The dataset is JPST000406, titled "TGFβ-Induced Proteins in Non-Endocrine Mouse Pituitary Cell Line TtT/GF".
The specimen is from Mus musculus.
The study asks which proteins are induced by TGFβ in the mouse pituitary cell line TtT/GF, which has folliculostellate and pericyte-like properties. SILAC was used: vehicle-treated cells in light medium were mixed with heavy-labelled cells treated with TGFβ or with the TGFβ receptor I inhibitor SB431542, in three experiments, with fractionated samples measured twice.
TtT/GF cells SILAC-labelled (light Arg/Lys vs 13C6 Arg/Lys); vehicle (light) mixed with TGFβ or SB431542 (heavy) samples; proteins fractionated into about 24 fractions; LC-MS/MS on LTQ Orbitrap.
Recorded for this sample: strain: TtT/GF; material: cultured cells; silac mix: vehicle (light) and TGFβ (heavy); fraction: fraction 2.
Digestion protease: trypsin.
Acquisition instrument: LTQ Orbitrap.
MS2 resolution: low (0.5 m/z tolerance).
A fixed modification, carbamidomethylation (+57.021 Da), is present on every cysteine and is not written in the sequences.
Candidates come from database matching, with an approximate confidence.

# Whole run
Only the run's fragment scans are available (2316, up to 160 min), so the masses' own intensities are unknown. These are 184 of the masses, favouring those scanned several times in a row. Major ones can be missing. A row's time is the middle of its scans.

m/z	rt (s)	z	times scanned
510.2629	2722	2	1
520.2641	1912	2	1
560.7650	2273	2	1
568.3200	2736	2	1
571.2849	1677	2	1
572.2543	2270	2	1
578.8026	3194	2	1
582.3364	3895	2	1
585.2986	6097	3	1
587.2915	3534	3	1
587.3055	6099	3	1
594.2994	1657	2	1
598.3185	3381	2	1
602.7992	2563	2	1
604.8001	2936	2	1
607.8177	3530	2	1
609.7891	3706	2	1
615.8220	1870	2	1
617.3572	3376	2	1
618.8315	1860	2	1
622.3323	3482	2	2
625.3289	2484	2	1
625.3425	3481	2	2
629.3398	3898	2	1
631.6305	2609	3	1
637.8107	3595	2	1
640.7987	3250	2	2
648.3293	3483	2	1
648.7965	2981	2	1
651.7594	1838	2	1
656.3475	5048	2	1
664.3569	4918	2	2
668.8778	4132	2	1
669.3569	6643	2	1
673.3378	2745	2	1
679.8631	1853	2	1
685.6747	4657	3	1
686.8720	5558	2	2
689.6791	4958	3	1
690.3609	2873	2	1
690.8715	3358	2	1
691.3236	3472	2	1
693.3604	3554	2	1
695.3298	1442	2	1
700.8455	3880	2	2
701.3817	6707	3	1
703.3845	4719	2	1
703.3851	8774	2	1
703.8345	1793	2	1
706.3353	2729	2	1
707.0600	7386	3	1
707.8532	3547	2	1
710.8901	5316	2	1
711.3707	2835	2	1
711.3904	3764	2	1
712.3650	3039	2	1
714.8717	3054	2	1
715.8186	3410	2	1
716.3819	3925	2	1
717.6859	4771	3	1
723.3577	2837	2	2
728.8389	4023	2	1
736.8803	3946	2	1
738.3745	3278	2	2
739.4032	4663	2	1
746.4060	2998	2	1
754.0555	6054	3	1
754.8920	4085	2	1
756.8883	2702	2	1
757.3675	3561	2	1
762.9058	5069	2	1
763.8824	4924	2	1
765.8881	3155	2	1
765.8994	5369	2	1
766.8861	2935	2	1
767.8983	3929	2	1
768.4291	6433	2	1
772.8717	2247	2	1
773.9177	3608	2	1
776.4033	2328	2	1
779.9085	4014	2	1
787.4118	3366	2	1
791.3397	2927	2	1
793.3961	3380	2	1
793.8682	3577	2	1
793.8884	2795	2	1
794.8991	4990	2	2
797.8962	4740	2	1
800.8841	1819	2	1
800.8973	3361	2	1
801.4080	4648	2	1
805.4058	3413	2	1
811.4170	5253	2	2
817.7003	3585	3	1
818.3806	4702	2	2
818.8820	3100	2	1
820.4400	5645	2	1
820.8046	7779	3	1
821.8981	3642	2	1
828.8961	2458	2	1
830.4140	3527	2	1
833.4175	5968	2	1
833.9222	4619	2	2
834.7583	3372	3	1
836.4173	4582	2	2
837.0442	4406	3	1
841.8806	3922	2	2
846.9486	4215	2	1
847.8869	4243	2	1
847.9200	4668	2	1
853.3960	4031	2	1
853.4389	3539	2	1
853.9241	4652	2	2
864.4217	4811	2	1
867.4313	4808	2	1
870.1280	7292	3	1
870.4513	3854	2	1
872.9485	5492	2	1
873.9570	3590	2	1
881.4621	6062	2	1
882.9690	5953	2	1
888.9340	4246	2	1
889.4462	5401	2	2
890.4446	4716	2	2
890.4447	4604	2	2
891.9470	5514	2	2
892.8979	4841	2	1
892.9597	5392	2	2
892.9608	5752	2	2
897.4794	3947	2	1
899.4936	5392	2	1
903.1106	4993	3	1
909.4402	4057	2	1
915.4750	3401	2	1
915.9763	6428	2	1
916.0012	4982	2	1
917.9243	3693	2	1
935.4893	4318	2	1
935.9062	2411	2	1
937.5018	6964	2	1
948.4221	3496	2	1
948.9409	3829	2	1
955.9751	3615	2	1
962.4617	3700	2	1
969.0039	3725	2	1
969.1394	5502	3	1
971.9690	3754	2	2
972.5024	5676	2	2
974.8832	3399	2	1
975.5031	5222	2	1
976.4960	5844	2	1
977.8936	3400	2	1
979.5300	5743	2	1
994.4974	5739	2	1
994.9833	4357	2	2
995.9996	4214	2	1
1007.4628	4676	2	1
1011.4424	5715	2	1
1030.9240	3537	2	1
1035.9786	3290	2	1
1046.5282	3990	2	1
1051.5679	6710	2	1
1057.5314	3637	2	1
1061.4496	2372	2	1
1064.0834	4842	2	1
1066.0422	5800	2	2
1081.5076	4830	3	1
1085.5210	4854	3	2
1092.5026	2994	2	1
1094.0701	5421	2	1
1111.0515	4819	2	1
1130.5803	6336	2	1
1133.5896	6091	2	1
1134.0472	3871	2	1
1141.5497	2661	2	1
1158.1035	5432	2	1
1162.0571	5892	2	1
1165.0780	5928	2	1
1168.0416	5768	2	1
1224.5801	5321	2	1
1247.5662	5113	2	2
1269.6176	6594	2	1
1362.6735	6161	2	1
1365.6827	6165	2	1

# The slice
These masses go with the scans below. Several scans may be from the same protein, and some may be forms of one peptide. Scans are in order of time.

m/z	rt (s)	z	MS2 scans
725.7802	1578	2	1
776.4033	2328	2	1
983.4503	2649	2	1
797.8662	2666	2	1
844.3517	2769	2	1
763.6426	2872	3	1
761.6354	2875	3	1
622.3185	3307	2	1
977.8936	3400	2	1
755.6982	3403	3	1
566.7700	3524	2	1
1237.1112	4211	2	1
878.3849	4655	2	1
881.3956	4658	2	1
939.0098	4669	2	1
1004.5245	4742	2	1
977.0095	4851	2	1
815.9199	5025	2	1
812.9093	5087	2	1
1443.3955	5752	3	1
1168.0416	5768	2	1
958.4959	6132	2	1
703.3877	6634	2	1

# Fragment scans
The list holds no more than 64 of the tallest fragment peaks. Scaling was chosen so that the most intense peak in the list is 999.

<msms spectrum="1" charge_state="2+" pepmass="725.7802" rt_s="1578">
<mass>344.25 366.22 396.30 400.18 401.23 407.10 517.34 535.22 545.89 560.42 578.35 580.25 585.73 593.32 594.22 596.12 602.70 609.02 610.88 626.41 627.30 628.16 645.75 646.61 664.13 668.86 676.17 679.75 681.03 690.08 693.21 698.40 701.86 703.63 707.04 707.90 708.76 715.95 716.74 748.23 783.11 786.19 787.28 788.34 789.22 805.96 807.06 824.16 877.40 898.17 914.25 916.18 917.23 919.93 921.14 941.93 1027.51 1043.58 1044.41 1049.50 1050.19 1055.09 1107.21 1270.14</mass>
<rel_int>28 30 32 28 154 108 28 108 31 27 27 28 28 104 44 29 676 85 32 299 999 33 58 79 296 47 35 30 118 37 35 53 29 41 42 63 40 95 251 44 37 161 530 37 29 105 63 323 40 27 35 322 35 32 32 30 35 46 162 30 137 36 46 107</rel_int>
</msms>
Rank 1: MDCQECPEGYR[Label:13C(6)]
P(correct): 0.99
Alternative assignments: n/a
Protein: Filamin-A (Flna, Q8BTM8)
What each peak is: y2 344.25, y3 401.23, b3 407.10, b4 535.22, y9++ 602.70, y5 627.30, y5 isotope 628.16, b5 664.13, p-H2O++ 716.74, y6 787.28, y6 isotope 788.34, b6 824.16, y7 916.18, y7 isotope 917.23, y8 1044.41, b8 1050.19, b9 1107.21, b10 1270.14

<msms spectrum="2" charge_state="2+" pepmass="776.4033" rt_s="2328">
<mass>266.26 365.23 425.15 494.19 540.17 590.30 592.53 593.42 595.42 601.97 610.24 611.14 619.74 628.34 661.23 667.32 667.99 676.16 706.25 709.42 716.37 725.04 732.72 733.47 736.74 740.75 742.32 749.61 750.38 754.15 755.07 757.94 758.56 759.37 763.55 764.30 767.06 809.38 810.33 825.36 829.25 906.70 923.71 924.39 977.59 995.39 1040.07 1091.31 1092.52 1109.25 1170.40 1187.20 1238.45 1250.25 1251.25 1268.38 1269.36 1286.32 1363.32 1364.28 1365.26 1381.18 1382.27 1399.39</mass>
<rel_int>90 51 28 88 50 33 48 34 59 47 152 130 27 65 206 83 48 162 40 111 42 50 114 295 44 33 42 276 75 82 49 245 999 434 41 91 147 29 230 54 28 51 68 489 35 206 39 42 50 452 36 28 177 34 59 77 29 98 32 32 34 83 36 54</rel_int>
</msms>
Rank 1: EALENANTNTEVLK[Label:13C(6)]
P(correct): 0.99
Alternative assignments: n/a
Protein: Charged multivesicular body protein 4b (Chmp4b, Q9D8B3)
What each peak is: y2 266.26, y3 365.23, b4-H2O 425.15, y4 494.19, b5-NH3 540.17, y5 595.42, b6-H2O 610.24, y11++ 619.74, b6 628.34, y12-H2O++ 667.32, y12++ 676.16, y6 709.42, b7 742.32, p-H2O++ 767.06, y7 810.33, b8-H2O 825.36, y8 924.39, y9 995.39, y10-NH3 1092.52, y10 1109.25, b11-NH3 1170.40, b11 1187.20, y11 1238.45, b12-H2O 1268.38, b12 1286.32, b13 1399.39

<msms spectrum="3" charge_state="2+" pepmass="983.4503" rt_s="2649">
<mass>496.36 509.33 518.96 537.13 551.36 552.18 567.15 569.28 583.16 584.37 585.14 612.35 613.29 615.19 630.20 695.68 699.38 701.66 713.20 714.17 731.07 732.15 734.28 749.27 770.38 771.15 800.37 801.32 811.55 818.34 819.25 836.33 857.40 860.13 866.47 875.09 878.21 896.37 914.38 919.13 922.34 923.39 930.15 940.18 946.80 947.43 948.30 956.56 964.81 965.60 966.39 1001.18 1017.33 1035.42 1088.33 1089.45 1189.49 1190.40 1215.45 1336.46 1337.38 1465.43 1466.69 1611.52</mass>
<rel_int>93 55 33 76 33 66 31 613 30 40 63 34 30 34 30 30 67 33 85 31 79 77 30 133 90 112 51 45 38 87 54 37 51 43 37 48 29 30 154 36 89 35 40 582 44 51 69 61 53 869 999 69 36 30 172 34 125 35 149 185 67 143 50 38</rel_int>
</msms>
Rank 1: SENGLEFTSSGSANTETTK[Label:13C(6)]
P(correct): 0.90
Alternative assignments: n/a
Protein: Non-selective voltage-gated ion channel VDAC1 (Vdac1, Q60932)
What each peak is: y5-H2O 567.15, y5 585.14, b6-H2O 612.35, b6 630.20, y6 699.38, a7 749.27, y7 770.38, y16++ 818.34, y8 857.40, b8 878.21, y9-H2O 896.37, y9 914.38, y18++ 940.18, b9-H2O 947.43, b9-NH3 948.30, b9 965.60, b10-NH3 1035.42, y11 1088.33, y11 isotope 1089.45, y12 1189.49, y12 isotope 1190.40, y13 1336.46, y13 isotope 1337.38, y14 or b15-NH3 1465.43, b16 1611.52

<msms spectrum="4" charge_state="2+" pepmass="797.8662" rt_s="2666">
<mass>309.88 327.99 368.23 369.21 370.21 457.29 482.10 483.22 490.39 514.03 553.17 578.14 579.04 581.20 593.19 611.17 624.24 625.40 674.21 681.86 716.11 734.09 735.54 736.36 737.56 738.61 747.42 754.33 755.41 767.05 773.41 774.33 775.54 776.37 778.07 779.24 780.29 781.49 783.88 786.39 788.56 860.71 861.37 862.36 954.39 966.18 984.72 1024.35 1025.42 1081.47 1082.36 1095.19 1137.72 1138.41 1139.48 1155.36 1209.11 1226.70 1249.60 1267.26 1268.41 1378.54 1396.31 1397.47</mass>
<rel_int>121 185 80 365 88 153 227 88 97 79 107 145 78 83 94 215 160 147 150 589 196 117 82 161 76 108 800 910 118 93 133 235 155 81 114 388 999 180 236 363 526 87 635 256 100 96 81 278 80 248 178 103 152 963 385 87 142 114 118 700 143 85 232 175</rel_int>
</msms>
Rank 1: TPEEGGYSYEISEK[Label:13C(6)]
P(correct): 0.99
Alternative assignments: n/a
Protein: Microtubule-associated protein 1B (Map1b, P14873)
What each peak is: b3-H2O 309.88, b3 327.99, y3 369.21, y3 isotope 370.21, b4 457.29, y4 482.10, y4 isotope 483.22, b5 514.03, b6-H2O 553.17, y5-H2O 593.19, y5 611.17, b7-H2O 716.11, b7 734.09, y13++ 747.42, y6 774.33, p-H2O++ 788.56, y7 861.37, y7 isotope 862.36, b9-H2O 966.18, y8 1024.35, y8 isotope 1025.42, y9 1081.47, y9 isotope 1082.36, b10-H2O 1095.19, y10 1138.41, y10 isotope 1139.48, y11 1267.26, y11 isotope 1268.41, y12-H2O 1378.54, y12 1396.31, y12 isotope 1397.47

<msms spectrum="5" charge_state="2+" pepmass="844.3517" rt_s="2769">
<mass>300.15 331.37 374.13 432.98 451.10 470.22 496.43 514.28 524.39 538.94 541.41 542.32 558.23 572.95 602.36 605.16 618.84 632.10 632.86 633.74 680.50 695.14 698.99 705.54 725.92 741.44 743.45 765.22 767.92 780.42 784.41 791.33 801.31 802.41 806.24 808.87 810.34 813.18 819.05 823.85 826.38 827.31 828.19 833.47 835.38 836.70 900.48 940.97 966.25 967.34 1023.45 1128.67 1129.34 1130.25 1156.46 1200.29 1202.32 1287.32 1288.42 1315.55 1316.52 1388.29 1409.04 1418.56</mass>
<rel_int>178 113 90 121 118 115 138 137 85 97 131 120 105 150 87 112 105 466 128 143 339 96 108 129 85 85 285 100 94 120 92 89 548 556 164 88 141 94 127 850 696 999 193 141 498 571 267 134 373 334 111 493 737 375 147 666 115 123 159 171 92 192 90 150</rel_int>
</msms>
Rank 1: SPDTSAYCYETMEK[Label:13C(6)]
P(correct): 0.99
Alternative assignments: n/a
Protein: Microtubule-associated protein 1B (Map1b, P14873)
What each peak is: b3 300.15, b5-H2O 470.22, y4 514.28, y13++ 801.31, y6 806.24, p-H2O++ 835.38, y7 966.25, y8 1129.34, y8 isotope 1130.25, y9 1200.29, y10 1287.32, y11 or b12-H2O 1388.29

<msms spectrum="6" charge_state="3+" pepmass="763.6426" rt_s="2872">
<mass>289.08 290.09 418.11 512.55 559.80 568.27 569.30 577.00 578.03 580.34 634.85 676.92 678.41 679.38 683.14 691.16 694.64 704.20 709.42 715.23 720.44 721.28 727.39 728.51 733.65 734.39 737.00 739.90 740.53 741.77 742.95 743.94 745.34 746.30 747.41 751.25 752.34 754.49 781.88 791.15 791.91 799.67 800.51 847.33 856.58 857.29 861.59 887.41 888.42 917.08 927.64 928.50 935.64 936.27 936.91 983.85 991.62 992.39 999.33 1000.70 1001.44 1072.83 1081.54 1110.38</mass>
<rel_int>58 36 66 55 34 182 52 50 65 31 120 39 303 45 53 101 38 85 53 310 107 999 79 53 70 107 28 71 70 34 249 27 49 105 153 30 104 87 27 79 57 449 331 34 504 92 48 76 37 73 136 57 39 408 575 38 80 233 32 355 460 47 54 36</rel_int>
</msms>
Rank 1: AGCECLNESDEHGFDNCLR[Label:13C(6)]
P(correct): 0.99
Alternative assignments: n/a
Protein: Thioredoxin-like protein 1 (Txnl1, Q8CDN6)
What each peak is: b3 289.08, b4 418.11, y4 568.27, y4 isotope 569.30, b5 578.03, y10++ 634.85, y11++ 678.41, b6 691.16, y17+++ or b13-H2O++ 721.28, y12++ 742.95, y13++ 799.67, y14++ 856.58, y7 887.41, y7 isotope 888.42, y15-H2O++ 927.64, y15++ 936.27, y16-NH3++ or y16-H2O++ 992.39, y16++ 1000.70

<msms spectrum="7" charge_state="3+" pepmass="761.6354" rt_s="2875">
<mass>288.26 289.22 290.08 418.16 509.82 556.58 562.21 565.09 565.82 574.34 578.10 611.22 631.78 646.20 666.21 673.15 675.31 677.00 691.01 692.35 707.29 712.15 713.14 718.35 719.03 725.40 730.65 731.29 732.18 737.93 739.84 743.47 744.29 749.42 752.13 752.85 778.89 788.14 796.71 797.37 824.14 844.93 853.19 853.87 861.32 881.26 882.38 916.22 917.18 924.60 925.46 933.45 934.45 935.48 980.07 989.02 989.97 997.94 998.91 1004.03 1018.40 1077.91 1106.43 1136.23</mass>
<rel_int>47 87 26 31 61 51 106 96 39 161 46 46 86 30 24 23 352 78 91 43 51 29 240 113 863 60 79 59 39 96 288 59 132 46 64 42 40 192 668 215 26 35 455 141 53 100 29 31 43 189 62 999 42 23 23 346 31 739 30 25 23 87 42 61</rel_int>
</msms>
Relative to scan 6, this peptide measures about 6.02 Da lighter. Shared peaks include scan 6's b4, b5 and b6. Moved by the same mass, divided by the ion's charge: scan 6's y4 to 562.21, y7 to 881.26, y10++ to 631.78, y11++ to 675.31, y12++ to 739.84.
Rank 1: AGCECLNESDEHGFDNCLR
P(correct): 0.99
Alternative assignments: n/a
Protein: Thioredoxin-like protein 1 (Txnl1, Q8CDN6)
What each peak is: y2 288.26, b4 418.16, y4 562.21, y9-H2O++ 565.09, y9++ 574.34, b5 578.10, y10++ 631.78, b6-H2O 673.15, y11++ 675.31, b6 691.01, y17+++ 719.03, y18+++ 737.93, y12++ 739.84, y13++ 796.71, y14++ 853.19, b15++ 861.32, y7 881.26, y7 isotope 882.38, b8-H2O 916.22, b8-NH3 917.18, y15-H2O++ or y15-NH3++ 924.60, y15++ 933.45, y16-H2O++ or b17-H2O++ 989.02, y16++ 997.94, y8 1018.40, y17++ 1077.91, y18++ 1106.43, b10 1136.23

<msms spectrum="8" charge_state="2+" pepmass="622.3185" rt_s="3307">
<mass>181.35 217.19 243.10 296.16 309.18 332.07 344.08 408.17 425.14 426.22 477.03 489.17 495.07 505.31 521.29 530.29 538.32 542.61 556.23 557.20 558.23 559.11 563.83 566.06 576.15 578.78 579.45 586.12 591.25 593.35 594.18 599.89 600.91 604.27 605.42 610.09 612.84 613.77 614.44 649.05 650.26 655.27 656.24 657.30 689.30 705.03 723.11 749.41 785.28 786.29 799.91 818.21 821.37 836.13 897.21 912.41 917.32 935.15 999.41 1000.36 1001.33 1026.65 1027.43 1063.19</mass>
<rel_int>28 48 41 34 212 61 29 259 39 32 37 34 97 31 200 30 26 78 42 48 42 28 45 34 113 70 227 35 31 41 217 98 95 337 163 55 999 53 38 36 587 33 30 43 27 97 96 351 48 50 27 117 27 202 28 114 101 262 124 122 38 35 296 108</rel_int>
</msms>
Rank 1: SEDYVELVQR[Label:13C(6)]
P(correct): 0.99
Alternative assignments: n/a
Protein: Multifunctional procollagen lysine hydroxylase and glycosyltransferase LH3 (Plod3, Q9R0E1)
What each peak is: y2 309.18, b3 332.07, y3 408.17, b4-H2O 477.03, b4 495.07, y4 521.29, b5-H2O 576.15, y9++ 578.78, b5 594.18, p-H2O++ 612.84, y5 650.26, b6 723.11, y6 749.41, b7-H2O 818.21, b7 836.13, y7 912.41, b8-H2O 917.32, y8 1027.43

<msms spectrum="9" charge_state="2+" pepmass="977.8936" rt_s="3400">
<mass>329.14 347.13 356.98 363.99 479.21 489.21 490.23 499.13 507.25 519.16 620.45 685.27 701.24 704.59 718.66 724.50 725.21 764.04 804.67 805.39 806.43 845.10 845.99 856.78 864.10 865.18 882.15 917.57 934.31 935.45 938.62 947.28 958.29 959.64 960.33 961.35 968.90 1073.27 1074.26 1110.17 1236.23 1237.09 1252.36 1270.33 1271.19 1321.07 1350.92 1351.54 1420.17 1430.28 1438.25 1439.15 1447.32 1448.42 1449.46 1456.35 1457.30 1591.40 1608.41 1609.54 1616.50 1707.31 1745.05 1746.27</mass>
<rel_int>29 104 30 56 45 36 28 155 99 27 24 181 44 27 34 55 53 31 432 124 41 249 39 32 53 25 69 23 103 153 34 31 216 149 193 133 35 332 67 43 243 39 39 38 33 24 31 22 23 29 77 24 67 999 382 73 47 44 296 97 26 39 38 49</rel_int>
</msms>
Rank 1: CSVCPDYDLCSVCEGK[Label:13C(6)]
P(correct): 0.99
Alternative assignments: n/a
Protein: Sequestosome-1 (Sqstm1, Q64337)
What each peak is: b3-H2O 329.14, b3 347.13, y4 499.13, b4 507.25, y6 685.27, b6-H2O 701.24, y13++ 804.67, y7 845.10, y7 isotope 845.99, b7-H2O 864.10, b7-H2O isotope 865.18, b7 882.15, y8 958.29, p-H2O++ 968.90, y9 1073.27, y9 isotope 1074.26, b9 1110.17, y10 1236.23, y10 isotope 1237.09, b10-H2O 1252.36, b10 1270.33, b10 isotope 1271.19, y11 1351.54, b12-H2O 1438.25, b12-H2O isotope 1439.15, y12 1448.42, y12 isotope 1449.46, b12 1456.35, b12 isotope 1457.30, y13-NH3 1591.40, y13 1608.41, y13 isotope 1609.54, b13 1616.50

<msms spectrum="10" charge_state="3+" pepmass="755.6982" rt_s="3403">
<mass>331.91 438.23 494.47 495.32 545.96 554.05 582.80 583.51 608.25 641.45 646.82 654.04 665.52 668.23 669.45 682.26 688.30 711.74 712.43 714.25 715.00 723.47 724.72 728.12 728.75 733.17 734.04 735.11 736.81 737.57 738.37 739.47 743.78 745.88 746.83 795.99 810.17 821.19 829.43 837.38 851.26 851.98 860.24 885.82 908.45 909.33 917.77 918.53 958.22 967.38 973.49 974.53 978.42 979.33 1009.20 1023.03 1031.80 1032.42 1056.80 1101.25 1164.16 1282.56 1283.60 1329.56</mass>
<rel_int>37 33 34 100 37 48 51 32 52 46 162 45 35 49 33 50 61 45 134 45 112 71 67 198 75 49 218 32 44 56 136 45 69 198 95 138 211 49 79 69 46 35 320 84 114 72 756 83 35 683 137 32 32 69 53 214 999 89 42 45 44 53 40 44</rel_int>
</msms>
Rank 1: AMEVDER[Label:13C(6)]PTEQYSDIGGLDK[Label:13C(6)]
P(correct): 0.99
Alternative assignments: n/a
Protein: 26S proteasome regulatory subunit 6A (Psmc3, O88685)
What each peak is: y4 438.23, y5 495.32, b10++ 582.80, y6 608.25, b11++ 646.82, y13++ 715.00, y7 723.47, b12++ 728.12, y14++ 795.99, y8 810.17, b14++ 829.43, b7 837.38, y15++ 860.24, b15++ 885.82, y16++ 917.77, y17++ 967.38, y9 973.49, y9 isotope 974.53, y18-H2O++ 1023.03, y18++ 1031.80

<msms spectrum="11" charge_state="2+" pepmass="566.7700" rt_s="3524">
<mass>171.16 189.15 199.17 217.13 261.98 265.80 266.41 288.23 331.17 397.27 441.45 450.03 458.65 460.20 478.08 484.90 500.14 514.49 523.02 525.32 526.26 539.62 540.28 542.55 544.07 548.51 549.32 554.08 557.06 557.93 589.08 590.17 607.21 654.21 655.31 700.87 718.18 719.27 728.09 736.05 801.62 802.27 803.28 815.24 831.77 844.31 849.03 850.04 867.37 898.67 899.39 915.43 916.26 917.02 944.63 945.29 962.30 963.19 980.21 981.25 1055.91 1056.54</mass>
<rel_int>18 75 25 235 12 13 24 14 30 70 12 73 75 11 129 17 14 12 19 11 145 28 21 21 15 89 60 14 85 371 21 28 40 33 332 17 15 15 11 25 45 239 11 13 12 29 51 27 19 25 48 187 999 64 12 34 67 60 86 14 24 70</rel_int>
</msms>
Rank 1: SENFEEMLK[Label:13C(6)]
P(correct): 0.99
Alternative assignments: n/a
Protein: Cellular retinoic acid-binding protein 2 (Crabp2, P22935)
What each peak is: a2 189.15, b2-H2O 199.17, b2 217.13, y2 266.41, b3 331.17, y3 397.27, y7++ 458.65, b4 478.08, y4 526.26, p-H2O++ 557.93, b5-H2O 589.08, b5-NH3 590.17, b5 607.21, y5 655.31, b6 736.05, y6 802.27, y6 isotope 803.28, y7-NH3 899.39, y7 916.26, b8-H2O 962.30, b8 980.21, b8 isotope 981.25

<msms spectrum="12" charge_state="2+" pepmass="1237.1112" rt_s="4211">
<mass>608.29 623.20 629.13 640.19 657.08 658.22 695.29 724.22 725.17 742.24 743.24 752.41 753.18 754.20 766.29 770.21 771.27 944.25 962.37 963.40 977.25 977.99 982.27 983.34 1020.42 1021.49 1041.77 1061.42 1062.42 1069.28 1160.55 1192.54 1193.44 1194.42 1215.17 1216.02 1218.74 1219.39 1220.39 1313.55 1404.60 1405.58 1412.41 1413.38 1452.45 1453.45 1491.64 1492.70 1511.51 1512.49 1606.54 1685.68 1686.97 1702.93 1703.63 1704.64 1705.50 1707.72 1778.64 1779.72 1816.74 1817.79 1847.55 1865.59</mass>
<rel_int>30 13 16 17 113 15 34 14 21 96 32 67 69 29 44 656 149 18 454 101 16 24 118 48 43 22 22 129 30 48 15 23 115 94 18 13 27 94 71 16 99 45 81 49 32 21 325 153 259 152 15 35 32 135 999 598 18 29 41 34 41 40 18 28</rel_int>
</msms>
Rank 1: FNEEHIPDSPFVVPVASPSGDAR[Label:13C(6)]
P(correct): 0.99
Alternative assignments: n/a
Protein: Filamin-A (Flna, Q8BTM8)
What each peak is: y6 608.29, b5 657.08, b5 isotope 658.22, y7 695.29, a6 742.24, b6-NH3 753.18, b6-NH3 isotope 754.20, y8 766.29, b6 770.21, b6 isotope 771.27, y10 962.37, y10 isotope 963.40, b8 982.27, b8 isotope 983.34, y11 1061.42, y11 isotope 1062.42, b9 1069.28, y14 1404.60, y14 isotope 1405.58, b12 1412.41, b12 isotope 1413.38, y15 1491.64, y15 isotope 1492.70, b13 1511.51, b13 isotope 1512.49, y17-H2O 1685.68, y17 1703.63, y17 isotope 1704.64, b15 1707.72, b16 1778.64, b16 isotope 1779.72, y18 1816.74, y18 isotope 1817.79

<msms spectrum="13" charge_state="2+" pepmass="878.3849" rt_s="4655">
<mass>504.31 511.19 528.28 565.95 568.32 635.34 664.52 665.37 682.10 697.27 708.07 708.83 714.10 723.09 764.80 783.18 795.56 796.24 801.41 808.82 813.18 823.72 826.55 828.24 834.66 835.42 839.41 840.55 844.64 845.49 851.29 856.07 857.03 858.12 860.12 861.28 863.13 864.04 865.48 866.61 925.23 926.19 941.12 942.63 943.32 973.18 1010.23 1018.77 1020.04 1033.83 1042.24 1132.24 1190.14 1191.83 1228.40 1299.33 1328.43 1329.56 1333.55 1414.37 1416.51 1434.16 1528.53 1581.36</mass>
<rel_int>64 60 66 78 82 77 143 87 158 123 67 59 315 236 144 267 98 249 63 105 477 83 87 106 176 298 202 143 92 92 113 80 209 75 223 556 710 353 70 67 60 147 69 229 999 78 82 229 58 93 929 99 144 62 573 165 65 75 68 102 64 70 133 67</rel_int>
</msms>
Rank 1: NINDAWVCTNDMFR
P(correct): 0.99
Alternative assignments: n/a
Protein: Nuclear transport factor 2 (Nutf2, P61971)
What each peak is: y5 682.10, y11++ 708.07, b6 714.10, y12++ 764.80, y6 783.18, b7-NH3 796.24, b7 813.18, y7-H2O 925.23, y7-NH3 926.19, y7 943.32, b8 973.18, y8 1042.24, y9 1228.40, y10 1299.33, y11 1414.37, b12-H2O 1416.51, y12 1528.53, b13 1581.36

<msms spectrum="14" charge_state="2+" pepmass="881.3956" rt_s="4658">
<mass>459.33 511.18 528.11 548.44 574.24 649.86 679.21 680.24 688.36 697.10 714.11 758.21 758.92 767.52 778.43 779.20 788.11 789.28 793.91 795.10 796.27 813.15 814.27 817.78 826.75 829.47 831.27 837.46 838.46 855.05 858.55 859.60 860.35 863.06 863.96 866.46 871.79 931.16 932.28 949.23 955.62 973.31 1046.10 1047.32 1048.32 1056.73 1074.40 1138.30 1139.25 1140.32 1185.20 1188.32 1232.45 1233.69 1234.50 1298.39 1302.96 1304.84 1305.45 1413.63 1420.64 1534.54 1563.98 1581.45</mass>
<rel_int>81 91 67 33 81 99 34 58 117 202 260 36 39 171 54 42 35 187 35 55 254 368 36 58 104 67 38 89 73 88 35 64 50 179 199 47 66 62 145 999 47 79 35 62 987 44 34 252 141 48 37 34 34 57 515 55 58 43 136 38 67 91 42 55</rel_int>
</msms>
Compared with scan 13, this peptide measures about 6.02 Da heavier. The peaks in common include scan 13's b6, b7, b8 and b13. Moved by the same mass: that scan's y5 to 688.36, y6 to 789.28, y7 to 949.23, y8 to 1048.32, y9 to 1234.50.
Rank 1: NINDAWVCTNDMFR[Label:13C(6)]
P(correct): 0.99
Alternative assignments: n/a
Protein: Nuclear transport factor 2 (Nutf2, P61971)
What each peak is: y3 459.33, b5-NH3 511.18, b5 528.11, y4 574.24, y5 688.36, b6-NH3 697.10, b6 714.11, y6 789.28, b7-NH3 796.27, b7 813.15, b7 isotope 814.27, y7-H2O 931.16, y7-NH3 932.28, y7 949.23, b8 973.31, y8 1048.32, b9 1074.40, b10 1188.32, y9 1234.50, y10 1305.45, y11 1420.64, y12 1534.54, b13 1581.45

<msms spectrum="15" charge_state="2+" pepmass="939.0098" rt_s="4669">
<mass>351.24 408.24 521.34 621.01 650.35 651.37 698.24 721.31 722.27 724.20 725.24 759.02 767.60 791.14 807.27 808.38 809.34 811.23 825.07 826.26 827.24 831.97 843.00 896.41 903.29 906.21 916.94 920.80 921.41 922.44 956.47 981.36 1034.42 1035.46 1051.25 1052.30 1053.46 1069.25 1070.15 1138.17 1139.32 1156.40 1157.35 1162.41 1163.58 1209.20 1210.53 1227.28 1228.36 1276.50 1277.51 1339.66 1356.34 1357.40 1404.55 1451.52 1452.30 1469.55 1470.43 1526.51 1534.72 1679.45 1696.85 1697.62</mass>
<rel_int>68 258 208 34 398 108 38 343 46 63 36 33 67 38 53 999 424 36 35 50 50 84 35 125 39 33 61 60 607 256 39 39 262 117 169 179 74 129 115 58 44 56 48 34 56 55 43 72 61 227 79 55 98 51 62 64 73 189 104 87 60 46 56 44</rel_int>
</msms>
Rank 1: TLEEQNQLLSAELGGLR[Label:13C(6)]
P(correct): 0.99
Alternative assignments: n/a
Protein: Nestin (Nes, Q6P5H2)
What each peak is: y3 351.24, y4 408.24, y5 521.34, y6 650.35, y6 isotope 651.37, b6-NH3 698.24, y7 721.31, y7 isotope 722.27, y8-NH3 791.14, y8 808.38, y8 isotope 809.34, b7-NH3 826.26, y15++ 831.97, y9-H2O 903.29, y9 921.41, y9 isotope 922.44, b8 956.47, y10 1034.42, y10 isotope 1035.46, b9-H2O 1051.25, b9-NH3 1052.30, b9-NH3 isotope 1053.46, b9 1069.25, b10 1156.40, b10 isotope 1157.35, y11 1162.41, b11-NH3 1210.53, b11 1227.28, b11 isotope 1228.36, y12 1276.50, y12 isotope 1277.51, b12-NH3 1339.66, b12 1356.34, b12 isotope 1357.40, y13 1404.55, b13-H2O 1451.52, b13 1469.55, b13 isotope 1470.43, b14 1526.51, b16 1696.85

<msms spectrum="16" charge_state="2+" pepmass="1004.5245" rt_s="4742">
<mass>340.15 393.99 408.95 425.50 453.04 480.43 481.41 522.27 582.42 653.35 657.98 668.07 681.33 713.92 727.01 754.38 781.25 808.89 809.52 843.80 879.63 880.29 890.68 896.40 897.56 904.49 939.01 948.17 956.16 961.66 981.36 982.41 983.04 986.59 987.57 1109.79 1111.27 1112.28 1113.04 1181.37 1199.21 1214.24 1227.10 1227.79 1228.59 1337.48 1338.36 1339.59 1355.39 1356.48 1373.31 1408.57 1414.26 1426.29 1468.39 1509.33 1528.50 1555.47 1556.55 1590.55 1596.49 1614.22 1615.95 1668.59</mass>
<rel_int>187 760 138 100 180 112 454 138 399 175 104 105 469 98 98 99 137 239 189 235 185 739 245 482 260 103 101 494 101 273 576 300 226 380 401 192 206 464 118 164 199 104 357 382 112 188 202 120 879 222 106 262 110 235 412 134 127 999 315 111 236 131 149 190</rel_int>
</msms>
Rank 1: IPEISIQDMTAQVTSPSGK[Label:13C(6)]
P(correct): 0.99
Alternative assignments: n/a
Protein: Filamin-A (Flna, Q8BTM8)
What each peak is: b3 340.15, y4 393.99, b4 453.04, b5-H2O 522.27, y6 582.42, b6 653.35, y7 681.33, b7 781.25, y8 809.52, y9 880.29, b8 896.40, b8 isotope 897.56, y18++ 948.17, y10 981.36, y10 isotope 982.41, b10-NH3 1111.27, y11 1112.28, b11-H2O 1181.37, y13-H2O 1337.48, y13-NH3 1338.36, y13 1355.39, y13 isotope 1356.48, b13-H2O 1408.57, y14 1468.39, y15 1555.47, y15 isotope 1556.55, b15-H2O 1596.49, y16 1668.59

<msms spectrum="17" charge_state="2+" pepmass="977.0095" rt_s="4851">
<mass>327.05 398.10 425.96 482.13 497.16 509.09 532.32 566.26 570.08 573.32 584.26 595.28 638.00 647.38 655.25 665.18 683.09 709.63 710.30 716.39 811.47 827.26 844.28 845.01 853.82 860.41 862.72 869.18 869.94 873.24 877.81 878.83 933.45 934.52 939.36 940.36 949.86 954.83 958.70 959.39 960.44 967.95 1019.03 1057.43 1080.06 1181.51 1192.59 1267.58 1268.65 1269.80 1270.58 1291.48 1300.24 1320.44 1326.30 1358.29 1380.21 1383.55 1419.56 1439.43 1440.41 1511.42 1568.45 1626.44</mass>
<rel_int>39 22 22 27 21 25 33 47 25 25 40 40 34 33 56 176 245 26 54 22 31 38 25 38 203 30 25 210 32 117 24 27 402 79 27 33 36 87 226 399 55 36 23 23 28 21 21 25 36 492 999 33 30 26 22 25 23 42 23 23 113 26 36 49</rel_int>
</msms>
Rank 1: VVADGAGLPGEEWVFVSSK[Label:13C(6)]
P(correct): 0.99
Alternative assignments: n/a
Protein: GDP-L-fucose synthase (Gfus, P23591)
What each peak is: y3 327.05, y4 425.96, b7 570.08, y5 573.32, b8-H2O 665.18, b8 683.09, y17-H2O++ or y17-NH3++ 869.18, y17++ 877.81, p-H2O++ 967.95, y11 1270.58, y12 1383.55, y13 1440.41, b16 1626.44

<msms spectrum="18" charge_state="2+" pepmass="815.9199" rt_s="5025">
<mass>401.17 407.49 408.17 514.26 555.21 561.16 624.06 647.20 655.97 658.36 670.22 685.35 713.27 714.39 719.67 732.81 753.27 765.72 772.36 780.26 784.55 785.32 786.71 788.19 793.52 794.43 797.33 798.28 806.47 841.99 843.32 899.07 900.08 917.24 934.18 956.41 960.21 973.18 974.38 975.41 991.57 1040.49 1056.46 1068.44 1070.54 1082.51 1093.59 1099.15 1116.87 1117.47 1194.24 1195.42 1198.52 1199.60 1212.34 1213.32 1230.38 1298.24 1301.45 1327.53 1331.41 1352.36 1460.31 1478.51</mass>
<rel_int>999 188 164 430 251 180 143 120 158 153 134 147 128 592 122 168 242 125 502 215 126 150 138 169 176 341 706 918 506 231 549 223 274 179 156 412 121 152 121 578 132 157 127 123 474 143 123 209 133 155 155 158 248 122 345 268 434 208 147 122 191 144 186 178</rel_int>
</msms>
Rank 1: SSEEQNLESLITFK[Label:13C(6)]
P(correct): 0.99
Alternative assignments: n/a
Protein: Nestin (Nes, Q6P5H2)
What each peak is: y3 401.17, y4 514.26, b5 561.16, a6 647.20, y6 714.39, y13++ 772.36, b7 788.19, p-H2O++ 806.47, y7 843.32, b8 917.24, y8 956.41, y9 1070.54, b10 1117.47, y10 1198.52, y10 isotope 1199.60, b11-H2O 1212.34, b11-H2O isotope 1213.32, b11 1230.38, y11 1327.53, b12 1331.41, b13 1478.51

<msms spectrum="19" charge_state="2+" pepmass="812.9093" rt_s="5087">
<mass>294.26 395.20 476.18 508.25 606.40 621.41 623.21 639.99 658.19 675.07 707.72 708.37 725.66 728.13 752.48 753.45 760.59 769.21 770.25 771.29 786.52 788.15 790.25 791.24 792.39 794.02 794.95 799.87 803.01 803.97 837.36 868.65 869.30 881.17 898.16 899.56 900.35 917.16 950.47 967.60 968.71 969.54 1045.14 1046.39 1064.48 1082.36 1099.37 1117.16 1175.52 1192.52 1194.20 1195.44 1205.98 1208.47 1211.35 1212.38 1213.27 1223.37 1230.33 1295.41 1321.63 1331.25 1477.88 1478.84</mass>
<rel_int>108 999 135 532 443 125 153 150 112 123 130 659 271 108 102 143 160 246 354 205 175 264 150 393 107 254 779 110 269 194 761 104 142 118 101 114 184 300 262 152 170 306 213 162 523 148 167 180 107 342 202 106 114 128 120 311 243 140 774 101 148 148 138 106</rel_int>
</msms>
Compared with scan 18, this peptide measures about 6.02 Da lighter. Recurring here: that scan's b7 and b8. Shifted by that mass: scan 18's y3 to 395.20, y4 to 508.25, y6 to 708.37, y7 to 837.36, y8 to 950.47.
Rank 1: SSEEQNLESLITFK
P(correct): 0.99
Alternative assignments: n/a
Protein: Nestin (Nes, Q6P5H2)
What each peak is: y3 395.20, y4 508.25, y5 621.41, b6-NH3 658.19, b6 675.07, y6 708.37, y13++ 769.21, b7-H2O 770.25, b7-H2O isotope 771.29, b7 788.15, y7 837.36, b8-NH3 900.35, b8 917.16, y8 950.47, y9 1064.48, b10-H2O 1099.37, y10-NH3 1175.52, y10 1192.52, b11-H2O 1212.38, b11-H2O isotope 1213.27, y11 1321.63

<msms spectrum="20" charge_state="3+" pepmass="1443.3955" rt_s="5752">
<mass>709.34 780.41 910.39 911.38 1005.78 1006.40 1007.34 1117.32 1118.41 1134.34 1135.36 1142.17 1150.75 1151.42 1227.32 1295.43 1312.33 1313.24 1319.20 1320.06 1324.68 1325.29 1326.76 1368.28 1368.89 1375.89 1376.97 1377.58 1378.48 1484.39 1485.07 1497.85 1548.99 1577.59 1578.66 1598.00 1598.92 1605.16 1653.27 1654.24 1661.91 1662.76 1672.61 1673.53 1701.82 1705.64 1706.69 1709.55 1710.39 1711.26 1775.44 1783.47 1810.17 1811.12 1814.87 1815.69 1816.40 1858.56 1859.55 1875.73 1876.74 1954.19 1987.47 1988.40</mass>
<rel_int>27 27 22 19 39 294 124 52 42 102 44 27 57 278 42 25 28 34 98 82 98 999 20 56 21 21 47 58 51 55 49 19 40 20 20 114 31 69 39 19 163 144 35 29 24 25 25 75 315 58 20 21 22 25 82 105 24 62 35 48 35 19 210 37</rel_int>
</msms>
Rank 1: LLEPCSPIPILTDAHELQPQAEGIQEAGWQPEAGTEALGR[Label:13C(6)]
P(correct): 0.90
Alternative assignments: n/a
Protein: Nestin (Nes, Q6P5H2)
What each peak is: y7 709.34, y8 780.41, b8 910.39, y10 1006.40, y11 1134.34, y11 isotope 1135.36, y22++ 1151.42, b24++ 1312.33, y37-H2O+++ or y37-NH3+++ 1319.20, y37+++ 1325.29, y13 1377.58, y13 isotope 1378.48, y15 1577.59, y15 isotope 1578.66, b29++ 1598.00, b30++ 1661.91, y16 1705.64, y16 isotope 1706.69, b31++ 1710.39, b33++ 1810.17, y34++ 1814.87, y35++ 1858.56, y18 1875.73, y18 isotope 1876.74, y37++ 1987.47

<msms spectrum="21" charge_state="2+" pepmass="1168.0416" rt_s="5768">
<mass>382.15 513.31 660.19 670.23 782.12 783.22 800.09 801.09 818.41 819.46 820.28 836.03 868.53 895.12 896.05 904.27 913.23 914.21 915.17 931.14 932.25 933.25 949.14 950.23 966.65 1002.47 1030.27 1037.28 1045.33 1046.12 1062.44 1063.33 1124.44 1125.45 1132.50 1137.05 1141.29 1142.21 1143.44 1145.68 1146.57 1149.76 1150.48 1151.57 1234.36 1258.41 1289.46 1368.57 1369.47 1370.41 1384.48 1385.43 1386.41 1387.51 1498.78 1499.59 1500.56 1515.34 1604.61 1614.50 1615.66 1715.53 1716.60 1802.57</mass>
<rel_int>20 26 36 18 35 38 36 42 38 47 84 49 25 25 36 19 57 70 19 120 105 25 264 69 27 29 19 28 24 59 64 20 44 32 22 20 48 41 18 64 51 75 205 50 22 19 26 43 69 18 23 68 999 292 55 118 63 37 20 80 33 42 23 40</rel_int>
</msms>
Rank 1: LMSSNSTDLPLNIECFMNDK[Label:13C(6)]
P(correct): 0.99
Alternative assignments: n/a
Protein: Heat shock protein 105 kDa (Hsph1, Q61699)
What each peak is: y3 382.15, y5 660.19, y6 820.28, b8 836.03, b9-H2O or y7-H2O 931.14, y7 or b9 949.14, y17++ 1002.47, y8-NH3 1045.33, b11-H2O 1141.29, y10 1289.46, y11 1386.41, y11 isotope 1387.51, y12 1499.59, y12 isotope 1500.56, b14 1515.34, y13 1614.50, y13 isotope 1615.66, y14 1715.53, y14 isotope 1716.60, y15 1802.57

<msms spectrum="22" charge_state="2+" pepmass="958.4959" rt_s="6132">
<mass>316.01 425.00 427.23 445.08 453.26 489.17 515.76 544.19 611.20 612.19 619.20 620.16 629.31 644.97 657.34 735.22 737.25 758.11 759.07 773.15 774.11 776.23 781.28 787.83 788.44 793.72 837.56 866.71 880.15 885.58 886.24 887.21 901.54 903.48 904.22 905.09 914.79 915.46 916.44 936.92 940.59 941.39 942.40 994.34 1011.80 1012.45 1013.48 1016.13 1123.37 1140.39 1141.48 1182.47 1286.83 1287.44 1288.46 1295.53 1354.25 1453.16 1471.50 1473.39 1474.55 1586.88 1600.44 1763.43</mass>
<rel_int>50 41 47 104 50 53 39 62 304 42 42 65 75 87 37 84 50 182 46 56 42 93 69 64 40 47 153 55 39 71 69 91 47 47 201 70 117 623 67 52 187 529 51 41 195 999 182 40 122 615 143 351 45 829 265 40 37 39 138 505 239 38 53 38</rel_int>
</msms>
Rank 1: EISLWFQPEELVEYK[Label:13C(6)]
P(correct): 0.99
Alternative assignments: n/a
Protein: Nucleoside diphosphate kinase A (Nme1, P15532)
What each peak is: y2 316.01, b4-H2O 425.00, y3 445.08, y4 544.19, b5-H2O 611.20, b5-H2O isotope 612.19, b5 629.31, y5 657.34, y11++ 737.25, b6-H2O 758.11, b6-H2O isotope 759.07, b6 776.23, y12++ 793.72, y13++ 837.56, b7-H2O 886.24, b7-NH3 887.21, b7 904.22, b7 isotope 905.09, y7 915.46, y7 isotope 916.44, y8-H2O 994.34, y8 1012.45, y8 isotope 1013.48, y9-NH3 1123.37, y9 1140.39, y9 isotope 1141.48, y10 1287.44, y10 isotope 1288.46, b12 1471.50, y11 1473.39, y11 isotope 1474.55, b13 1600.44

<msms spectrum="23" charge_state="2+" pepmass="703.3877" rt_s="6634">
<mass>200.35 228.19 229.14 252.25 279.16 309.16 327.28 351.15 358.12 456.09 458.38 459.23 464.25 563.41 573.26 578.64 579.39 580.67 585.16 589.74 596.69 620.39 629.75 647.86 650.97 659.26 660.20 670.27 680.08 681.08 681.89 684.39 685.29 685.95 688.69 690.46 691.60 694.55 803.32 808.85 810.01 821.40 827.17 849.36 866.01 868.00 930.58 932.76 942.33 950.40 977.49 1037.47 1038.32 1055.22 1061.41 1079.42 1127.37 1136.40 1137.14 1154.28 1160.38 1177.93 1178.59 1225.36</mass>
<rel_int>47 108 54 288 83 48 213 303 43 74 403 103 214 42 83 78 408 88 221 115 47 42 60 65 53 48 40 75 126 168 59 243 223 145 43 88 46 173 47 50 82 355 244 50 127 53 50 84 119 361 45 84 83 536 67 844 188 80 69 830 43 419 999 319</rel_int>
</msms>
Rank 1: NIVEEIEDLVAR[Label:13C(6)]
P(correct): 0.99
Alternative assignments: n/a
Protein: Dolichyl-diphosphooligosaccharide--protein glycosyltransferase subunit 2 (Rpn2, Q9DBG6)
What each peak is: b2 228.19, y2 252.25, b3-H2O 309.16, b3 327.28, y3 351.15, b4 456.09, y4 464.25, y5 579.39, y10-H2O++ 580.67, b5 585.16, y10++ 589.74, a6 670.27, p-H2O++ 694.55, y7-H2O 803.32, y7 821.40, b7 827.17, b8 942.33, y8 950.40, b9-H2O 1037.47, b9 1055.22, y9-H2O 1061.41, y9 1079.42, b10-H2O 1136.40, b10 1154.28, y10-H2O 1160.38, y10 1178.59, b11 1225.36

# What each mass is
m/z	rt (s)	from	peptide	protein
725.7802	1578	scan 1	MDCQECPEGYR[Label:13C(6)]	Flna
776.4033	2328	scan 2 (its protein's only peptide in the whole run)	EALENANTNTEVLK[Label:13C(6)]	Chmp4b (rests on one peptide)
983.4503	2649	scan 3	SENGLEFTSSGSANTETTK[Label:13C(6)]	Vdac1
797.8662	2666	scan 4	TPEEGGYSYEISEK[Label:13C(6)]	Map1b
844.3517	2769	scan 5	SPDTSAYCYETMEK[Label:13C(6)]	Map1b
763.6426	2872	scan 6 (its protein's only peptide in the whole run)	AGCECLNESDEHGFDNCLR[Label:13C(6)]	Txnl1 (rests on one peptide)
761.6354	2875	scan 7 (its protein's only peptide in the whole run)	AGCECLNESDEHGFDNCLR	Txnl1 (rests on one peptide)
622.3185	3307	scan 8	SEDYVELVQR[Label:13C(6)]	Plod3
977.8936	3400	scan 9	CSVCPDYDLCSVCEGK[Label:13C(6)]	Sqstm1
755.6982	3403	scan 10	AMEVDER[Label:13C(6)]PTEQYSDIGGLDK[Label:13C(6)]	Psmc3
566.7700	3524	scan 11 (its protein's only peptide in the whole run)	SENFEEMLK[Label:13C(6)]	Crabp2 (rests on one peptide)
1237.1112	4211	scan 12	FNEEHIPDSPFVVPVASPSGDAR[Label:13C(6)]	Flna
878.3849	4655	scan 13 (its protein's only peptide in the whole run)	NINDAWVCTNDMFR	Nutf2 (rests on one peptide)
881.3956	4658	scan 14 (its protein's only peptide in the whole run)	NINDAWVCTNDMFR[Label:13C(6)]	Nutf2 (rests on one peptide)
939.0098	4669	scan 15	TLEEQNQLLSAELGGLR[Label:13C(6)]	Nes
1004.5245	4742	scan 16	IPEISIQDMTAQVTSPSGK[Label:13C(6)]	Flna
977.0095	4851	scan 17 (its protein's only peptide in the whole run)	VVADGAGLPGEEWVFVSSK[Label:13C(6)]	Gfus (rests on one peptide)
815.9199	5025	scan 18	SSEEQNLESLITFK[Label:13C(6)]	Nes
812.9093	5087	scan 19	SSEEQNLESLITFK	Nes
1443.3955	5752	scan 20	LLEPCSPIPILTDAHELQPQAEGIQEAGWQPEAGTEALGR[Label:13C(6)]	Nes
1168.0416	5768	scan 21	LMSSNSTDLPLNIECFMNDK[Label:13C(6)]	Hsph1
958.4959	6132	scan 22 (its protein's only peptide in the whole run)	EISLWFQPEELVEYK[Label:13C(6)]	Nme1 (rests on one peptide)
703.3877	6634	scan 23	NIVEEIEDLVAR[Label:13C(6)]	Rpn2

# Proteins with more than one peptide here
- Scans 1, 12 and 16: 3 peptides of Filamin-A (Flna, Q8BTM8). These scans cover residues 2166-2184, 2311-2333 and 2474-2484 of its 2647 residues.
- Scans 4 and 5: 2 peptides of Microtubule-associated protein 1B (Map1b, P14873). These scans cover residues 1945-1958 and 2030-2043 of its 2464 residues.
- Scans 15, 18, 19 and 20: 3 peptides of Nestin (Nes, Q6P5H2). These scans cover residues 28-44, 644-657 and 1476-1515 of its 1864 residues.